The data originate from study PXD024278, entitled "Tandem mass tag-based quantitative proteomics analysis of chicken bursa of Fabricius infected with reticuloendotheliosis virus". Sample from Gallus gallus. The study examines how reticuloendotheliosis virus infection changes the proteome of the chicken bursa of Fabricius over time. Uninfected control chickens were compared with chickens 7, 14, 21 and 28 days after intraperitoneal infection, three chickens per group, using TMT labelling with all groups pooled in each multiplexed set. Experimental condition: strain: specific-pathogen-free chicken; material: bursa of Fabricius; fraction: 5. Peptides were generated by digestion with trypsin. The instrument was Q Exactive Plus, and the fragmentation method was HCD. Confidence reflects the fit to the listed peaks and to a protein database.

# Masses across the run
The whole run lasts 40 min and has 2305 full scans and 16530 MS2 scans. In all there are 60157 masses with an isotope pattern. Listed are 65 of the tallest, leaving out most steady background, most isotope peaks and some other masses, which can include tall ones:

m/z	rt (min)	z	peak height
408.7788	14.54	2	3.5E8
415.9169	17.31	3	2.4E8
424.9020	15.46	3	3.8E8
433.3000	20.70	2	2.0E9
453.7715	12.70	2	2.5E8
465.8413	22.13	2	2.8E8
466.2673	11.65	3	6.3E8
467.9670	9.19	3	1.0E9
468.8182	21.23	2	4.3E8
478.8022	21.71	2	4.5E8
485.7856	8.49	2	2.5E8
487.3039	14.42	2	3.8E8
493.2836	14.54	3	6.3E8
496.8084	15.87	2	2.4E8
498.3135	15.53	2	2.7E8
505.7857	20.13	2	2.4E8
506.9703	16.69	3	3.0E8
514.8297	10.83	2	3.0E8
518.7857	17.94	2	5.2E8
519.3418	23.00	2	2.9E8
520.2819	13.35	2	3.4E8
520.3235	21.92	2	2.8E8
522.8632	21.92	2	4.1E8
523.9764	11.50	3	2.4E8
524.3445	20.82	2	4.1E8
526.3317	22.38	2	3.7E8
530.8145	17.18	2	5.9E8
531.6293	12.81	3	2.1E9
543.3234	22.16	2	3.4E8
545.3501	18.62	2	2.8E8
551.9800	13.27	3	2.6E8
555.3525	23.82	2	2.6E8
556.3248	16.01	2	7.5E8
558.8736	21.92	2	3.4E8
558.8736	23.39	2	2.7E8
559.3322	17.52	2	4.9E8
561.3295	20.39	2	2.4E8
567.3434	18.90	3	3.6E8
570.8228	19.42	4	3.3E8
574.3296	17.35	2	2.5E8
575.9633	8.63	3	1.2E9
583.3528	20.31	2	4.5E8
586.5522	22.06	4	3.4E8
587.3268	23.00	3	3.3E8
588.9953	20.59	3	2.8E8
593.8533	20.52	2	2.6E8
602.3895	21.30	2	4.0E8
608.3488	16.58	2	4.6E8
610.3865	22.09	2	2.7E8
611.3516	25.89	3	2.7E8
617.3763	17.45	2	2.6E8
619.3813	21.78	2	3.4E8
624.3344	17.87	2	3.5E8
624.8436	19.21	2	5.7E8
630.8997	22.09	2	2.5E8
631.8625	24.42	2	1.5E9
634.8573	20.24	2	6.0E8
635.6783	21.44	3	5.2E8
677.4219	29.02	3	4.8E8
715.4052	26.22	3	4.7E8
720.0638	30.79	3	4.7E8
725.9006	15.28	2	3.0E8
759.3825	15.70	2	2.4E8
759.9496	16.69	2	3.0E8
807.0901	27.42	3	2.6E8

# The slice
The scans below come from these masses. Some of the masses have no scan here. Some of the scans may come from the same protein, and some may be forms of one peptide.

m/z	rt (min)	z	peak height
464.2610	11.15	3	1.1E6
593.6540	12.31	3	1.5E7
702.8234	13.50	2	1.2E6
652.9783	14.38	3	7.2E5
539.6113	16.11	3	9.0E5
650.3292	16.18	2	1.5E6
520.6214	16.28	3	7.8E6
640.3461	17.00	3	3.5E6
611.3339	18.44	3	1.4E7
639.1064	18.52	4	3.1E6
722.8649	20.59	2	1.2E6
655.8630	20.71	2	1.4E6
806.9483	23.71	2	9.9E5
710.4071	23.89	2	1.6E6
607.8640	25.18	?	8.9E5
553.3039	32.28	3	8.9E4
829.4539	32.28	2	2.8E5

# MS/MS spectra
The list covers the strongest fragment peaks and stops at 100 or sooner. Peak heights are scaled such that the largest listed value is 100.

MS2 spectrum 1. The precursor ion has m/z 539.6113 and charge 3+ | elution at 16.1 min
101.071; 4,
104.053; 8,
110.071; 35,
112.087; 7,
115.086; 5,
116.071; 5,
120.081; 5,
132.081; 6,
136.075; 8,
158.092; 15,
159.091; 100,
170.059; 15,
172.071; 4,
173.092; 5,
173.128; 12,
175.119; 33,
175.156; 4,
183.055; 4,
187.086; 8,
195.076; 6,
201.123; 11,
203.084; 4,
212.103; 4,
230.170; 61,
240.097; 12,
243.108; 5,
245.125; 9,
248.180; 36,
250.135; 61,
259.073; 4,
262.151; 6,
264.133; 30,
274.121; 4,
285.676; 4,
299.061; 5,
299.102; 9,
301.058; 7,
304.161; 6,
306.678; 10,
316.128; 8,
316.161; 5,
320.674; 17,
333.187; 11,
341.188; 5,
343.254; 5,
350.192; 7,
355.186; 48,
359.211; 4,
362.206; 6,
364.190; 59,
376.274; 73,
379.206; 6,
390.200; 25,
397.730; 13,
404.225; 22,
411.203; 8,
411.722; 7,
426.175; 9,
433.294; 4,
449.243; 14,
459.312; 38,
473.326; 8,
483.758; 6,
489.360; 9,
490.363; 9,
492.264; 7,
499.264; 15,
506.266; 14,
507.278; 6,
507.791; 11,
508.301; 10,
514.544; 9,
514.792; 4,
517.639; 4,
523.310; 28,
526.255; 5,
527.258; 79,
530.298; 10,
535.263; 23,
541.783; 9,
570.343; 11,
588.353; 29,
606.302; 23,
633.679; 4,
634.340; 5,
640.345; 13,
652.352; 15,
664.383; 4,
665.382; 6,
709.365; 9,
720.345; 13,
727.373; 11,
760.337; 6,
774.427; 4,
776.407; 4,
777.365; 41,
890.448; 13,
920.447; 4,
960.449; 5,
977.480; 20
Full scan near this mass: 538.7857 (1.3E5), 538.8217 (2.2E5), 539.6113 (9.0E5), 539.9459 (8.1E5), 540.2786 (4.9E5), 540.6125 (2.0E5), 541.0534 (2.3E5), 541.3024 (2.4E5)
Call: [TMT6plex]-C[Carbamidomethyl]HLSLGNAMAASR 0.99
Protein: DnaJ homolog subfamily C member 7 (DNAJC7, A0A8V0ZT85)
Ions assigned:
ion	m/z
y1	175.12
y2	262.15
y3	333.19
y4	404.23
y5	535.26
y6	606.30
y7	720.35
y8	777.37
y9	890.45
y10	977.48
b1	390.20
b2	527.26
b2(2+)	264.13
b3	640.35
b3(2+)	320.67
b4	727.37
b4(2+)	364.19
b6(2+)	449.24
b7(2+)	506.27
b8(2+)	541.78
y1-NH3	158.09
y2-NH3	245.13
y3-NH3	316.16
y8-NH3	760.34
y10-NH3	960.45
b4-H2O	709.37
b4-H2O(2+)	355.19
a1	362.21
a2	499.26
internal GN	172.07
internal LS-CO	173.13
internal LS	201.12
internal AM	203.08
internal GNA	243.11
internal AMA	274.12
Imm-M	104.05
Imm-H	110.07
Imm-R-NH3	112.09
tag ion	230.17

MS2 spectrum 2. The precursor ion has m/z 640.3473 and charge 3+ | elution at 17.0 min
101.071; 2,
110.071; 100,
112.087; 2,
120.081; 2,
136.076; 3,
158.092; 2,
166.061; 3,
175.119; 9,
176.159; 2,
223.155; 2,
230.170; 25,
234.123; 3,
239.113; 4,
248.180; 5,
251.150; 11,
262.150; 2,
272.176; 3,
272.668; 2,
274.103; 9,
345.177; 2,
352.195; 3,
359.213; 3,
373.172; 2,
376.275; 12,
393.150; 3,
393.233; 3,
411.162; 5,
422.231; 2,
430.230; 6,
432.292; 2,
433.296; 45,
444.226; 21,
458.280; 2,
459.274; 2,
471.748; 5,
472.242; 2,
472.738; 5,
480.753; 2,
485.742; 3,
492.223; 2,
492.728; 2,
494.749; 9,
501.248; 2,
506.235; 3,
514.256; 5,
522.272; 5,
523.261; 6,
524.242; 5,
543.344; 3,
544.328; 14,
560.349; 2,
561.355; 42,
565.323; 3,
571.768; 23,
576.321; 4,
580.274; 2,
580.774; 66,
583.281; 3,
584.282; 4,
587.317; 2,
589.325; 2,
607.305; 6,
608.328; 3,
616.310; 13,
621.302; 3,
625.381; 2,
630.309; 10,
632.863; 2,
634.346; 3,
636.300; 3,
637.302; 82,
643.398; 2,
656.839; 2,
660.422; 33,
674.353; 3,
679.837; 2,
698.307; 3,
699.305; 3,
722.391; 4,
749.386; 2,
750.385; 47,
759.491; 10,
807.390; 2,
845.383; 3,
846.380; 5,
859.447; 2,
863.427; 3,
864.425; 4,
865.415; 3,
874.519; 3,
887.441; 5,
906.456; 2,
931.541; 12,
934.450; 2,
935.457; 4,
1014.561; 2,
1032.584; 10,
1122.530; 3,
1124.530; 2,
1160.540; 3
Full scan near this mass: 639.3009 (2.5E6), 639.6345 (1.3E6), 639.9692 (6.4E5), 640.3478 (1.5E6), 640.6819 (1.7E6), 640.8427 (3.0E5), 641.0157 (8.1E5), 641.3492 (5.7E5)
Call: [TMT6plex]-YEDIHTGDVVQGK[TMT6plex] 0.99
Protein: Protein RRP5 homolog (PDCD11, A0A8V0ZNQ3)
Ions assigned:
ion	m/z
y1	376.28
y2	433.30
y3	561.36
y4	660.42
y5	759.49
y6	874.52
y7	931.54
y8	1032.58
b1	393.23
b2	522.27
b3	637.30
b4	750.39
b5	887.44
b5(2+)	444.23
b6(2+)	494.75
b7(2+)	523.26
b8	1160.54
b8(2+)	580.77
b9(2+)	630.31
b10(2+)	679.84
y3-H2O	543.34
y3-NH3	544.33
y3-NH3(2+)	272.67
y4-NH3	643.40
y9-H2O(2+)	576.32
y10-H2O(2+)	632.86
b6-H2O(2+)	485.74
b7-H2O(2+)	514.26
b8-H2O(2+)	571.77
b9-H2O(2+)	621.30
a4	722.39
a5	859.45
parent-H2O(3+)	634.35
internal IH-CO	223.16
internal HT	239.11
internal IH	251.15
internal TGD	274.10
internal IHT	352.20
internal TGDV	373.17
internal HTGD	411.16
Imm-Q	101.07
Imm-H	110.07
Imm-Y	136.08
tag ion	230.17

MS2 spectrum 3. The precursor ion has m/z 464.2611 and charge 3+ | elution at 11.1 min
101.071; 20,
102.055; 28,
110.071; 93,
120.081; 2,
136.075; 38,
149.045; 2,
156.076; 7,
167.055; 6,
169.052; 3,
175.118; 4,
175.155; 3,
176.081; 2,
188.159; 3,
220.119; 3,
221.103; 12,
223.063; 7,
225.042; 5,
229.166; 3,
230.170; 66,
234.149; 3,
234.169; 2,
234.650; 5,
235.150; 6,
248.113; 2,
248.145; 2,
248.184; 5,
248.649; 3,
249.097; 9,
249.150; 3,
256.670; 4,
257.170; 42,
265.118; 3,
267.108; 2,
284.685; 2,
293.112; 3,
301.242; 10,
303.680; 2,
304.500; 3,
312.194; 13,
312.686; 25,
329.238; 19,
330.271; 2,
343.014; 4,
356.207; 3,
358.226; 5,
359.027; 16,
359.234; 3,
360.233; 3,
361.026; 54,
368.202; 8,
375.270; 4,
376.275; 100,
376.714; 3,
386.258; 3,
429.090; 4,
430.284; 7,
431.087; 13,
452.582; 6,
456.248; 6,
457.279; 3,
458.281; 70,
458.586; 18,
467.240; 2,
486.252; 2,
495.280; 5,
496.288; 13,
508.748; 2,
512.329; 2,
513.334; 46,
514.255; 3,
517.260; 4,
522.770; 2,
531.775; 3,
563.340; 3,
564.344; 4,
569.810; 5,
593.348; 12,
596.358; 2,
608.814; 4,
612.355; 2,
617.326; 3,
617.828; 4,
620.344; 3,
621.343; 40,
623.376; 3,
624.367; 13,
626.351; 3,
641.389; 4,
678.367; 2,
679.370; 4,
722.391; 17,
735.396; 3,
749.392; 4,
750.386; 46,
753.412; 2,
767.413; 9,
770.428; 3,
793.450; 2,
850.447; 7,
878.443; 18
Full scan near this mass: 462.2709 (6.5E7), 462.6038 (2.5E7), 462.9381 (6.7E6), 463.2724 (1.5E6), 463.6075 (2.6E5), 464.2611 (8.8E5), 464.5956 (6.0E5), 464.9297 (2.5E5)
Call: [TMT6plex]-VEYEQHK[TMT6plex] 0.99
Protein: Golgin subfamily A member 1 (GOLGA1, A0A8V1AHG3)
Ions assigned:
ion	m/z
y1	376.28
y2	513.33
y2(2+)	257.17
y3	641.39
y4	770.43
y6(2+)	531.78
b1	329.24
b2	458.28
b3	621.34
b4	750.39
b5	878.44
y3-NH3	624.37
y3-NH3(2+)	312.69
y4-NH3	753.41
y4-H2O(2+)	376.71
y6-H2O(2+)	522.77
a1	301.24
a2	430.28
a3	593.35
a4	722.39
a5	850.45
parent-NH3(3+)	458.59
internal EY-CO	265.12
internal EY	293.11
Imm-Q	101.07
Imm-E	102.06
Imm-H	110.07
Imm-Y	136.08
tag ion	230.17

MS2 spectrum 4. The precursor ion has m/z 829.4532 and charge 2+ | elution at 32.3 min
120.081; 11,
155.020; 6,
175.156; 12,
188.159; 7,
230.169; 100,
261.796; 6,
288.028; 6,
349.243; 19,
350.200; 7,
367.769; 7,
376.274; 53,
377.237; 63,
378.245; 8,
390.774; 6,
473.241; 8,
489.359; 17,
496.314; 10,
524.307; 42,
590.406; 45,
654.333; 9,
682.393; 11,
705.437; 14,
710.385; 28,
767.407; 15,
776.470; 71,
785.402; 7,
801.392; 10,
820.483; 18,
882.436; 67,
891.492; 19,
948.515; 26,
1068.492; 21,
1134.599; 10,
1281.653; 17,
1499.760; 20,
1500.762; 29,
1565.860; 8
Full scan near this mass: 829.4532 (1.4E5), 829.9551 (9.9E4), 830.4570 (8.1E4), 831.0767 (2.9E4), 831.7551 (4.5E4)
Call: [TMT6plex]-FFWGN[Deamidated]ADTLK[TMT6plex] 0.99
Protein: Nardilysin convertase (NRDC, F1NLC8)
Ions assigned:
ion	m/z
y1	376.27
y2	489.36
y3	590.41
y4	705.44
y5	776.47
y6	891.49
y7	948.52
y8	1134.60
y9	1281.65
b1	377.24
b2	524.31
b3	710.39
b4	767.41
b5	882.44
b7	1068.49
a1	349.24
a2	496.31
a3	682.39
Imm-F	120.08
tag ion	230.17

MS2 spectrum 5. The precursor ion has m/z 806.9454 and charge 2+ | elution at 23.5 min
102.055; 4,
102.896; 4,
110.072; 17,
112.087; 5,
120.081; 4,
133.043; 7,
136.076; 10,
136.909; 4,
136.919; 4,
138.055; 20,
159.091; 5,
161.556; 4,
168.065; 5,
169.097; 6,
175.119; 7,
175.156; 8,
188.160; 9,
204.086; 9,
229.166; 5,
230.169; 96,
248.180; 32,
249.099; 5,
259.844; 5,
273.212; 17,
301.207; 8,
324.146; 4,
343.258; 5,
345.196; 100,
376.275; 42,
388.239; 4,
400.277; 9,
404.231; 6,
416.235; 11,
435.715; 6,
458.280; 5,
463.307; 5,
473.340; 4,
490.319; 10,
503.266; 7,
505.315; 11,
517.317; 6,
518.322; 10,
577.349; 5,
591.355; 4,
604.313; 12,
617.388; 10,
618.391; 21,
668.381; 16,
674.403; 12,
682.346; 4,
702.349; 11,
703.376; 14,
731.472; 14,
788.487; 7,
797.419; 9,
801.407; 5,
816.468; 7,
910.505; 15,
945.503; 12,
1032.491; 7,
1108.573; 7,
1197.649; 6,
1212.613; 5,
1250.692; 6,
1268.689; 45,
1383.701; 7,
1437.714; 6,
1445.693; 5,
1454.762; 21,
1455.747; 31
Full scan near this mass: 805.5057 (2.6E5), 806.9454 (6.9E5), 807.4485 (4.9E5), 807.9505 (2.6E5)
Call: [TMT6plex]-N[Deamidated]ASTVLEYEK[TMT6plex] 0.99
Protein: DnaJ homolog subfamily C member 7 (DNAJC7, A0A8V0ZT85)
Ions assigned:
ion	m/z
y1	376.28
y2	505.32
y3	668.38
y4	797.42
y5	910.51
y8	1197.65
y9	1268.69
b1	345.20
b2	416.24
b3	503.27
b4	604.31
b5	703.38
b6	816.47
b7	945.50
b8	1108.57
y9-H2O	1250.69
a2	388.24
Imm-E	102.06
Imm-Y	136.08
tag ion	230.17

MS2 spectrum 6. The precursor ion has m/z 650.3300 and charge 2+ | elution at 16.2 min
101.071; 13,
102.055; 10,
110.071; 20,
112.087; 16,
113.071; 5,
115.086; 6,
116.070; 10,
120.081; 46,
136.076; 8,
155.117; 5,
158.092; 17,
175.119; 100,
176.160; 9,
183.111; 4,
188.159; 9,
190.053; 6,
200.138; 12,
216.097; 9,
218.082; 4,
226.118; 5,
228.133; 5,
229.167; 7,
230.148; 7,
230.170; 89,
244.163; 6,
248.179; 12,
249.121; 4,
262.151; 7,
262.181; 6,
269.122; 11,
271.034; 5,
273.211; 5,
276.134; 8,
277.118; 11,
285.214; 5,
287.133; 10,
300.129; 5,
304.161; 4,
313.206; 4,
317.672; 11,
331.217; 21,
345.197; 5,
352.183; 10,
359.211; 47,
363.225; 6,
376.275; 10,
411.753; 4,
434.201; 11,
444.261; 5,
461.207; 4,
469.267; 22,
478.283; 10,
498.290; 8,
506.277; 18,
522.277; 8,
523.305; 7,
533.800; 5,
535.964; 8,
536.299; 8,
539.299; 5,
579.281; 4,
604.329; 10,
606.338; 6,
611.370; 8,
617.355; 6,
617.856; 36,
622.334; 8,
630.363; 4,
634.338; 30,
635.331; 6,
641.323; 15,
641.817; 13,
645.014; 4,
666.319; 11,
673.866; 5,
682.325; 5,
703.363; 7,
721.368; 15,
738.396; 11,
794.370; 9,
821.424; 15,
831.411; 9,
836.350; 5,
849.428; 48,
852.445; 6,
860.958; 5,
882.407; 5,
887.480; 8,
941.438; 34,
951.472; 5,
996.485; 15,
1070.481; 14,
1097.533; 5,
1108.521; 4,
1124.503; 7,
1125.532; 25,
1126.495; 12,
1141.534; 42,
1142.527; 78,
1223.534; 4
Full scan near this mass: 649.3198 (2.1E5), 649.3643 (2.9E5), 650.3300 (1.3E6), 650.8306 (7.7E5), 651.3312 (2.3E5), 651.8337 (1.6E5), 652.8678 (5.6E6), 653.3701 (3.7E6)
Call: [TMT6plex]-EFQSQFER 0.99
Protein: Phosphatidylinositol 4-kinase type 2-beta (PI4K2B, Q5ZIK0)
Ions assigned:
ion	m/z
y1	175.12
y2	304.16
y4	579.28
y5	666.32
y6	794.37
y7	941.44
b1	359.21
b2	506.28
b3	634.34
b4	721.37
b5	849.43
b6	996.49
b7	1125.53
y1-NH3	158.09
y2-NH3	287.13
y3-NH3	434.20
b4-H2O	703.36
b5-H2O	831.41
b7-NH3	1108.52
a1	331.22
a2	478.28
a3	606.34
parent-H2O(2+)	641.32
parent-NH3(2+)	641.82
internal QS	216.10
internal FE-CO	249.12
internal FQ	276.13
internal FE	277.12
Imm-Q	101.07
Imm-E	102.06
Imm-R-NH3	112.09
Imm-F	120.08
tag ion	230.17

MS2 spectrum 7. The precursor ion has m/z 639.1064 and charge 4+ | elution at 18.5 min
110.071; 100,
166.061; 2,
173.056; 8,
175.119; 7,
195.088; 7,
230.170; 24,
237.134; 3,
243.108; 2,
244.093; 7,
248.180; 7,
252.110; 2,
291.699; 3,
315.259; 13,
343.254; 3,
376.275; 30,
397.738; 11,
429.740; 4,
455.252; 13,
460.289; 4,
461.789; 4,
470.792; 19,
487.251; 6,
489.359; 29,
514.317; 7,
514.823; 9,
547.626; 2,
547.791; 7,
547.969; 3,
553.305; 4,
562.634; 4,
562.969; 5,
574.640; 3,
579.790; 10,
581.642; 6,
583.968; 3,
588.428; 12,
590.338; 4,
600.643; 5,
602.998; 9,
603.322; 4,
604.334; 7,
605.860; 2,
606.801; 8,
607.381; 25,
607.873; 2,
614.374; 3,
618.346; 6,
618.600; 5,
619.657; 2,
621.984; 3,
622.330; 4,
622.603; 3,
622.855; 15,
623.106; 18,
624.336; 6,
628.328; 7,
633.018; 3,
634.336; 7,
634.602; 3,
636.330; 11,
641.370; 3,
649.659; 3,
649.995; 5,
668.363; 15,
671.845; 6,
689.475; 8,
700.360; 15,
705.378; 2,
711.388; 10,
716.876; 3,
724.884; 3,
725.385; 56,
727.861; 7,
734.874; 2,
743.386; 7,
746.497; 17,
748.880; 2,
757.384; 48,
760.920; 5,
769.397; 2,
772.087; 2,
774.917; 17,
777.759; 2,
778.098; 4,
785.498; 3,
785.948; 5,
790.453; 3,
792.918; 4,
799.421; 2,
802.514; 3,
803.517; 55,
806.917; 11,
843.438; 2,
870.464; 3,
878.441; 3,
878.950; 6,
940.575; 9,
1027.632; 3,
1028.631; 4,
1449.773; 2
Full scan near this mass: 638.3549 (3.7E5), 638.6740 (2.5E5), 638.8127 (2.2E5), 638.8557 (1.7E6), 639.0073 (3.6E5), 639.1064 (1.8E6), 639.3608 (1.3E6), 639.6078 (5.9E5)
Call: [TMT6plex]-IM[Oxidation]RPDDANIAGNVHGGTVLK[TMT6plex] via the M+1 peak 0.95
Protein: palmitoyl-CoA hydrolase (ACOT7, A0A8V0ZAB8)
Ions assigned:
ion	m/z
y1	376.28
y2	489.36
y3	588.43
y4	689.48
y5	746.50
y6	803.52
y7	940.58
y7(2+)	470.79
y10(2+)	605.86
y11(2+)	641.37
y14(2+)	790.45
b1	343.25
b5(2+)	429.74
b6(2+)	487.25
b8(2+)	579.79
b9(2+)	636.33
b10(2+)	671.85
b11(2+)	700.36
b12(2+)	757.38
b13(2+)	806.92
b14(3+)	583.97
b16(3+)	621.98
y7-H2O(2+)	461.79
a1	315.26
parent-CH4SO(4+)	622.86
parent-NH3(4+)	634.60
internal HG	195.09
internal VH	237.13
internal AGN	243.11
internal HGG	252.11
Imm-H	110.07
tag ion	230.17
parent-CH4SO(4+)+i	623.11

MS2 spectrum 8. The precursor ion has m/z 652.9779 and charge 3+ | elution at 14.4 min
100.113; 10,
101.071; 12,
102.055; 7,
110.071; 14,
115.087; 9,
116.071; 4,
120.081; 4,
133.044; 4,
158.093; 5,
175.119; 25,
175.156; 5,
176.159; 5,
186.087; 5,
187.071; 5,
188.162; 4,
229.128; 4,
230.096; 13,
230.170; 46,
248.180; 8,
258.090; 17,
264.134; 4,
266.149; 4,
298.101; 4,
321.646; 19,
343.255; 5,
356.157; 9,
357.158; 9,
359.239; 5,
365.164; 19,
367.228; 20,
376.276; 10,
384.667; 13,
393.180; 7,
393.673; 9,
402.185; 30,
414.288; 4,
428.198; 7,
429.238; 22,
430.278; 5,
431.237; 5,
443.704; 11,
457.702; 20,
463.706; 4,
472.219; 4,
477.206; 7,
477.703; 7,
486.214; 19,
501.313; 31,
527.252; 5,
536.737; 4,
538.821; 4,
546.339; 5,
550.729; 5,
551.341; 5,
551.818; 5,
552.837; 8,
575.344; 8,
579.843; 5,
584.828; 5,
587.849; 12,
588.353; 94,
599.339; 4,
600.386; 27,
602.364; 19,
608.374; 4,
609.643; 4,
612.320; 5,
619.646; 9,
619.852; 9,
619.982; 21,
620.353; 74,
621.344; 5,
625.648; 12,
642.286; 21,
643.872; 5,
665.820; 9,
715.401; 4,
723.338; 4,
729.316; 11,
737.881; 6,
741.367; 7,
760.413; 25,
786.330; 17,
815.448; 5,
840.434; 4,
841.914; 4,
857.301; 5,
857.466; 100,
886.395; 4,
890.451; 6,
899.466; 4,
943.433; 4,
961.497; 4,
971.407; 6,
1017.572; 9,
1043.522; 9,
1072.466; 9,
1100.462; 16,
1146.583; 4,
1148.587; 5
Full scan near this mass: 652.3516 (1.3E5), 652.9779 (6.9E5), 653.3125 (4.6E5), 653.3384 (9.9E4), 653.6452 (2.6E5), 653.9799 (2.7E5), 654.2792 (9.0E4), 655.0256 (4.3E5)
Call: [TMT6plex]-HC[Carbamidomethyl]N[Deamidated]SGQGEPC[Carbamidomethyl]VAALAR 0.99
Protein: palmitoyl-CoA hydrolase (ACOT7, A0A8V0ZAB8)
Ions assigned:
ion	m/z
y1	175.12
y3	359.24
y4	430.28
y5	501.31
y6	600.39
y7	760.41
y8	857.47
y8(2+)	429.24
y10	1043.52
b1	367.23
b2	527.25
b2(2+)	264.13
b3	642.29
b3(2+)	321.65
b4	729.32
b4(2+)	365.16
b5	786.33
b5(2+)	393.67
b6(2+)	457.70
b7	971.41
b7(2+)	486.21
b8	1100.46
b8(2+)	550.73
y1-NH3	158.09
y2-NH3	229.13
y8-NH3	840.43
b4-H2O(2+)	356.16
b5-H2O(2+)	384.67
b7-H2O(2+)	477.21
b7-NH3(2+)	477.70
a8	1072.47
internal GQ	186.09
internal GE	187.07
internal PC[Carbamidomethyl]-CO	230.10
internal PC[Carbamidomethyl]	258.09
internal PC[Carbamidomethyl]V	357.16
internal PC[Carbamidomethyl]VA	428.20
internal PC[Carbamidomethyl]VAAL	612.32
Imm-Q	101.07
Imm-E	102.06
Imm-H	110.07
Imm-C(cam)	133.04
tag ion	230.17

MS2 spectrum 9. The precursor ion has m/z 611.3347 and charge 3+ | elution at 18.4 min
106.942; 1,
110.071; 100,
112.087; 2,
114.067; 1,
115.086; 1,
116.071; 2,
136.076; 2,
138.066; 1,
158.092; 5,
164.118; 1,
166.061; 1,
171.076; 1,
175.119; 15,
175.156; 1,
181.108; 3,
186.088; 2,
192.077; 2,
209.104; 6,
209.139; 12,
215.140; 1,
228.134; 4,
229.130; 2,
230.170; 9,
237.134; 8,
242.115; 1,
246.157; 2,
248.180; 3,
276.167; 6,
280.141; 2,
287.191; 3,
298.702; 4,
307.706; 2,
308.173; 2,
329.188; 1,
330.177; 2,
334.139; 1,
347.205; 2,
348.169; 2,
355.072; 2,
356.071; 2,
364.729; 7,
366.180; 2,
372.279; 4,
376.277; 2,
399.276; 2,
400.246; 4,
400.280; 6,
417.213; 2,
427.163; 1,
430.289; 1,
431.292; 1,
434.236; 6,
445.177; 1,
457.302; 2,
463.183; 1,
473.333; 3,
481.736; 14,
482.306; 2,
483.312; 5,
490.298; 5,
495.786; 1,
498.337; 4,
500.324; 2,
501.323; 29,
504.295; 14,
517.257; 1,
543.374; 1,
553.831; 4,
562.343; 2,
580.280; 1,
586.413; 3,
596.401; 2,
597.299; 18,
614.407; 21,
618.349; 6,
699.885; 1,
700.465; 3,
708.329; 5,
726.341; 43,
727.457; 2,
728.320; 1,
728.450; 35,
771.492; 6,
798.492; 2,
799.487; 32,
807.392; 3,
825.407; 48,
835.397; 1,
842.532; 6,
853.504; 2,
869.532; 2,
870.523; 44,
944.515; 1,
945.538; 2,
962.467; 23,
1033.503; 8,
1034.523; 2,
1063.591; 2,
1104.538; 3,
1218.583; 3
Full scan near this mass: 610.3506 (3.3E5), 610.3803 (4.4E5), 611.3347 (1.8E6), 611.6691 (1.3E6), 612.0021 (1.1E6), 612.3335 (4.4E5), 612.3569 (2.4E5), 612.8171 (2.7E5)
Call: [TMT6plex]-GITINAAHVEYSTAR 0.99
Protein: Elongation factor Tu (TUFM, A0A1X9WEL5)
Ions assigned:
ion	m/z
y1	175.12
y2	246.16
y3	347.21
y4	434.24
y5	597.30
y6	726.34
y7	825.41
y8	962.47
y8(2+)	481.74
y9	1033.50
y9(2+)	517.26
y10	1104.54
y11	1218.58
b1	287.19
b2	400.28
b3	501.32
b4	614.41
b5	728.45
b6	799.49
b7	870.52
b8(2+)	504.30
b9(2+)	553.83
b10(2+)	618.35
b11(2+)	699.89
y1-NH3	158.09
y2-NH3	229.13
y3-NH3	330.18
y4-NH3	417.21
y6-H2O	708.33
y7-H2O	807.39
b3-H2O	483.31
b4-H2O	596.40
b7-NH3	853.50
b8-NH3(2+)	495.79
a2	372.28
a3	473.33
a4	586.41
a6	771.49
a7	842.53
internal AH-CO	181.11
internal NA	186.09
internal AH	209.10
internal HV-CO	209.14
internal IT	215.14
internal IN	228.13
internal HV	237.13
internal AAH	280.14
internal AHV	308.17
Imm-H	110.07
Imm-R-NH3	112.09
Imm-Y	136.08
tag ion	230.17

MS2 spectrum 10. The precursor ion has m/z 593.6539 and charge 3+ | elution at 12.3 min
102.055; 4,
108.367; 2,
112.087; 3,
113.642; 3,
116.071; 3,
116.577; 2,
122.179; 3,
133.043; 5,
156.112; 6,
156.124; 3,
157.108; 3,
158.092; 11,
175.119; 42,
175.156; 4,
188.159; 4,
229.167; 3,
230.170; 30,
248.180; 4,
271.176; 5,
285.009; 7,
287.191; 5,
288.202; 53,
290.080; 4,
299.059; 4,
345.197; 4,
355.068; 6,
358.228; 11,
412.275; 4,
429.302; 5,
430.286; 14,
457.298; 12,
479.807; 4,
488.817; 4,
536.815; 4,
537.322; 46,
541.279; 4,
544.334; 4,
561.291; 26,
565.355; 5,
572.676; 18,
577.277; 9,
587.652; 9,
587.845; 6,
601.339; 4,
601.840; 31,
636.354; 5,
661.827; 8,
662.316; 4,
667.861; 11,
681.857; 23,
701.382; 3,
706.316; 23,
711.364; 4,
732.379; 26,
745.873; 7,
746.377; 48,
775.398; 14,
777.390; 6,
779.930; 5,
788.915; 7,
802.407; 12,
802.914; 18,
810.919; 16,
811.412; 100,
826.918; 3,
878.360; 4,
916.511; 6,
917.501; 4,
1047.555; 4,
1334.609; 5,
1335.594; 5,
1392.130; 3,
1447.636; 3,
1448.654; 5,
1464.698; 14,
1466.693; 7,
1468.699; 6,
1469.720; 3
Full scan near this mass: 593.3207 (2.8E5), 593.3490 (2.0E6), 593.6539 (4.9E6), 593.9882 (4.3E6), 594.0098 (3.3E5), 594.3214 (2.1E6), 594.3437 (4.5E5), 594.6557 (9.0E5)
Call: [TMT6plex]-GAVSK[TMT6plex]GDEC[Carbamidomethyl]ELR 0.99
Protein: Elongation factor Tu (TUFM, A0A1X9WEL5)
Ions assigned:
ion	m/z
y1	175.12
y2	288.20
y4	577.28
y5	706.32
y7	878.36
y9(2+)	661.83
y10(2+)	711.36
b1	287.19
b2	358.23
b3	457.30
b4	544.33
b6(2+)	479.81
b7(2+)	537.32
b8(2+)	601.84
b9(2+)	681.86
b10(2+)	746.38
b11(2+)	802.91
y1-H2O	157.11
y1-NH3	158.09
y2-NH3	271.18
a3	429.30
parent-H2O(3+)	587.65
internal EC[Carbamidomethyl]	290.08
Imm-E	102.06
Imm-R-NH3	112.09
Imm-C(cam)	133.04
tag ion	230.17

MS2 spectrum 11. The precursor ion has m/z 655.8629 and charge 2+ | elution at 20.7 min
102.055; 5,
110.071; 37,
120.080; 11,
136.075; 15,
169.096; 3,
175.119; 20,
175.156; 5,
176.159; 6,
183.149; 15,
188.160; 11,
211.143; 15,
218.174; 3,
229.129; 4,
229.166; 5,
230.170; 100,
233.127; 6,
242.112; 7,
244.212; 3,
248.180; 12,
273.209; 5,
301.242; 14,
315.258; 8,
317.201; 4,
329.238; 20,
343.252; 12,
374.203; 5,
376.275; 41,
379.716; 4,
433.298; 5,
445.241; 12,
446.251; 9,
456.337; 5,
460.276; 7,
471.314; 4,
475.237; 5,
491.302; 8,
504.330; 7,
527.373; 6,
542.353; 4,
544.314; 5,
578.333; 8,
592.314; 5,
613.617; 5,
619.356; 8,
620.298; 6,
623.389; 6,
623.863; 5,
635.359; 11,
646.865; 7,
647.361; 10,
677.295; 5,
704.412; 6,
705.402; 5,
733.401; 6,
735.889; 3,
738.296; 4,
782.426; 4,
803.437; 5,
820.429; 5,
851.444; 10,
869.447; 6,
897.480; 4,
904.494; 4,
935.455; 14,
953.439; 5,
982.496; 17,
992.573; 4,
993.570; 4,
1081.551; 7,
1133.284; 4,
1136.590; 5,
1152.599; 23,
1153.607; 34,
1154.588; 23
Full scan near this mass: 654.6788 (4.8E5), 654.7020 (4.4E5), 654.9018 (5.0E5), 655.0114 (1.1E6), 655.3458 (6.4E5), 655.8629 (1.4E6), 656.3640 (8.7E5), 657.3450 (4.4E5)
Call: [TMT6plex]-VMC[Carbamidomethyl]LSDK[TMT6plex] 0.99
Protein: Protein RRP5 homolog (PDCD11, A0A8V0ZNQ3)
Ions assigned:
ion	m/z
y1	376.28
y2	491.30
y3	578.33
y5	851.44
y6	982.50
b1	329.24
b2	460.28
b3	620.30
b4	733.40
b5	820.43
b6	935.46
a1	301.24
a3	592.31
a4	705.40
parent-H2O(2+)	646.87
parent-NH3(2+)	647.36
tag ion	230.17

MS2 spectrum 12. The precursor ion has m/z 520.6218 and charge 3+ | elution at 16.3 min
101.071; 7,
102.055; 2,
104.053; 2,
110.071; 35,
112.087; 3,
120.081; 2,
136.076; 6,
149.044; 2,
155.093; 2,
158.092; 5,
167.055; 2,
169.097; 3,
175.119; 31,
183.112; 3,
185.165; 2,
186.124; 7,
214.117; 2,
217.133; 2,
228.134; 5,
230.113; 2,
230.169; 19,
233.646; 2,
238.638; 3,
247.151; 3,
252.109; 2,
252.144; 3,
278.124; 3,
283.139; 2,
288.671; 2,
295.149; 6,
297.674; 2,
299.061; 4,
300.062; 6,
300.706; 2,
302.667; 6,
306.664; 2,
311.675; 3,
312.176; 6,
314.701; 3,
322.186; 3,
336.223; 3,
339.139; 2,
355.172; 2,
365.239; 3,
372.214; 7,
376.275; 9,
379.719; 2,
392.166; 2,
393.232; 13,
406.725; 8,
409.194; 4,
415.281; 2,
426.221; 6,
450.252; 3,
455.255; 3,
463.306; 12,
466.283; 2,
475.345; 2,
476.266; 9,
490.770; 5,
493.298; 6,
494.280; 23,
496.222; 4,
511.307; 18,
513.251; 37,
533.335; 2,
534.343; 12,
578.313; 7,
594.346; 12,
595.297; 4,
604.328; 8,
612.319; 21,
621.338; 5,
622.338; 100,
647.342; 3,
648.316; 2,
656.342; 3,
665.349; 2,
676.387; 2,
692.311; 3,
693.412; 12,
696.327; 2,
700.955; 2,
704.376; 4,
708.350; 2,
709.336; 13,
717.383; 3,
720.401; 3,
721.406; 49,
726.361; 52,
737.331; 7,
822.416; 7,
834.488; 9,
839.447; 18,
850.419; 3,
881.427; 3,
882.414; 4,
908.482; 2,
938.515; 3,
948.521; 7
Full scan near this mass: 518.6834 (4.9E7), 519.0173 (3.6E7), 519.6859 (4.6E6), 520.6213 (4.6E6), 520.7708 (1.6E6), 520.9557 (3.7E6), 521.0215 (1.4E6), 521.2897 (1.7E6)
Call: [TMT6plex]-YTQVLNVSNHR 0.99
Protein: Proto-oncogene c-Rel (REL, P16236)
Ions assigned:
ion	m/z
y1	175.12
y2	312.18
y3	426.22
y4	513.25
y5	612.32
y5(2+)	306.66
y6	726.36
y7	839.45
y8	938.52
b1	393.23
b2	494.28
b3	622.34
b4	721.41
b5	834.49
y1-NH3	158.09
y2-NH3	295.15
y3-NH3	409.19
y4-NH3	496.22
y5-NH3	595.30
y6-H2O	708.35
y6-NH3	709.34
y6-NH3(2+)	355.17
y7-NH3	822.42
b2-H2O	476.27
b3-H2O	604.33
b4-NH3	704.38
a1	365.24
a2	466.28
a3	594.35
a4	693.41
internal NV-CO	186.12
internal NV	214.12
internal QV	228.13
internal TQ	230.11
internal NH	252.11
internal SNH	339.14
Imm-Q	101.07
Imm-H	110.07
Imm-R-NH3	112.09
Imm-Y	136.08
tag ion	230.17

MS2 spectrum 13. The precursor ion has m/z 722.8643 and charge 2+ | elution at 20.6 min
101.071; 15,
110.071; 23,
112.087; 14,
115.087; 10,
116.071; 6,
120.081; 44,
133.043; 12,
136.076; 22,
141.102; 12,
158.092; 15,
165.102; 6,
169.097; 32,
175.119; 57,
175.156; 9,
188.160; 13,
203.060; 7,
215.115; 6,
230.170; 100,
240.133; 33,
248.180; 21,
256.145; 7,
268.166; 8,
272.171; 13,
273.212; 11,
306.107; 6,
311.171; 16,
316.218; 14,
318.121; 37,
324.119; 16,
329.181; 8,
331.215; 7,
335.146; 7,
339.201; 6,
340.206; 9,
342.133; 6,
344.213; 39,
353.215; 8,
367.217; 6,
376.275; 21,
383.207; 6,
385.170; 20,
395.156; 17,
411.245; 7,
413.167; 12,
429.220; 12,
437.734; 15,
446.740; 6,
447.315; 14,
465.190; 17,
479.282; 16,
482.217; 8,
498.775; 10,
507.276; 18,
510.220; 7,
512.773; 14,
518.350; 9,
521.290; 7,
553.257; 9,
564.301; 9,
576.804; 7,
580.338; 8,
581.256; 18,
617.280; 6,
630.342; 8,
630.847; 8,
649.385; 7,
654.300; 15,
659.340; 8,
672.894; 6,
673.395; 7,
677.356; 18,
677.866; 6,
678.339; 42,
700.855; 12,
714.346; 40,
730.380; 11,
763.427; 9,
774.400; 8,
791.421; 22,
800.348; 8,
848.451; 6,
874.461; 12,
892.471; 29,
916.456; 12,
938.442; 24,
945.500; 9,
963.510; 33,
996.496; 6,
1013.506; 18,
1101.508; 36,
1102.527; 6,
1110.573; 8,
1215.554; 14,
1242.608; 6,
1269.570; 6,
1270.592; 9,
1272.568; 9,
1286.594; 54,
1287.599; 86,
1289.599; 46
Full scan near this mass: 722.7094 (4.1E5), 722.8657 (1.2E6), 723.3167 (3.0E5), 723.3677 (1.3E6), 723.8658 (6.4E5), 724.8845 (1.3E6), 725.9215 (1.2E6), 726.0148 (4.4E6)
Call: [TMT6plex]-NYGNLTAFC[Carbamidomethyl]R 0.99
Protein: Metaxin-2 (MTX2, A0A8V0ZYH8)
Ions assigned:
ion	m/z
y1	175.12
y2	335.15
y3	482.22
y4	553.26
y5	654.30
y8	938.44
y9	1101.51
b1	344.21
b2	507.28
b3	564.30
b4	678.34
b5	791.42
b6	892.47
b7	963.51
b8	1110.57
b9	1270.59
y1-NH3	158.09
y2-NH3	318.12
y3-NH3	465.19
b5-NH3	774.40
b6-H2O	874.46
b7-H2O	945.50
a1	316.22
a2	479.28
a5	763.43
a9	1242.61
parent-NH3(2+)	714.35
internal NLT-H2O	311.17
internal NLT	329.18
Imm-R-NH3	112.09
Imm-F	120.08
Imm-C(cam)	133.04
Imm-Y	136.08
tag ion	230.17

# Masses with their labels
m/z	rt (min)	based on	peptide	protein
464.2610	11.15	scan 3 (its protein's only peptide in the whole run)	[TMT6plex]-VEYEQHK[TMT6plex]	GOLGA1 (rests on one peptide)
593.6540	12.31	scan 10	[TMT6plex]-GAVSK[TMT6plex]GDEC[Carbamidomethyl]ELR	TUFM
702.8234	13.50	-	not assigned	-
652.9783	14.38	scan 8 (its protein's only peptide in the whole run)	[TMT6plex]-HC[Carbamidomethyl]N[Deamidated]SGQGEPC[Carbamidomethyl]VAALAR	ACOT7 (rests on one peptide)
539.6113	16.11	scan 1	[TMT6plex]-C[Carbamidomethyl]HLSLGNAMAASR	DNAJC7
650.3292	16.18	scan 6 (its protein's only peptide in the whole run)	[TMT6plex]-EFQSQFER	PI4K2B (rests on one peptide)
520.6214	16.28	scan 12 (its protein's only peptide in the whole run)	[TMT6plex]-YTQVLNVSNHR	REL (rests on one peptide)
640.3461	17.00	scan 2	[TMT6plex]-YEDIHTGDVVQGK[TMT6plex]	PDCD11
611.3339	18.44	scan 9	[TMT6plex]-GITINAAHVEYSTAR	TUFM
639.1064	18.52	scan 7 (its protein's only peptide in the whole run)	[TMT6plex]-IM[Oxidation]RPDDANIAGNVHGGTVLK[TMT6plex] via the M+1 peak	ACOT7 (rests on one peptide)
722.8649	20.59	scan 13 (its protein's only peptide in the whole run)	[TMT6plex]-NYGNLTAFC[Carbamidomethyl]R	MTX2 (rests on one peptide)
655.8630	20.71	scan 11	[TMT6plex]-VMC[Carbamidomethyl]LSDK[TMT6plex]	PDCD11
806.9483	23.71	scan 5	[TMT6plex]-N[Deamidated]ASTVLEYEK[TMT6plex]	DNAJC7
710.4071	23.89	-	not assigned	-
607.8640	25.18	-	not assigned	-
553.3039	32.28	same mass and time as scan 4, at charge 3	[TMT6plex]-FFWGN[Deamidated]ADTLK[TMT6plex]	NRDC
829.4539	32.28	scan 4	[TMT6plex]-FFWGN[Deamidated]ADTLK[TMT6plex]	NRDC

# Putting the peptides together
- Scans 1 and 5: 2 peptides of DnaJ homolog subfamily C member 7 (DNAJC7, A0A8V0ZT85). These scans cover residues 107-119 and 140-149 of its 496 residues.
- Scans 2 and 11: 2 peptides of Protein RRP5 homolog (PDCD11, A0A8V0ZNQ3). These scans cover residues 480-492 and 728-734 of its 1868 residues.
- Scans 7 and 8: 2 peptides of palmitoyl-CoA hydrolase (ACOT7, A0A8V0ZAB8). These scans cover residues 31-50 and 63-78 of its 359 residues.
- Scans 9 and 10: 2 peptides of Elongation factor Tu (TUFM, A0A1X9WEL5). These scans cover residues 86-100 and 263-274 of its 433 residues.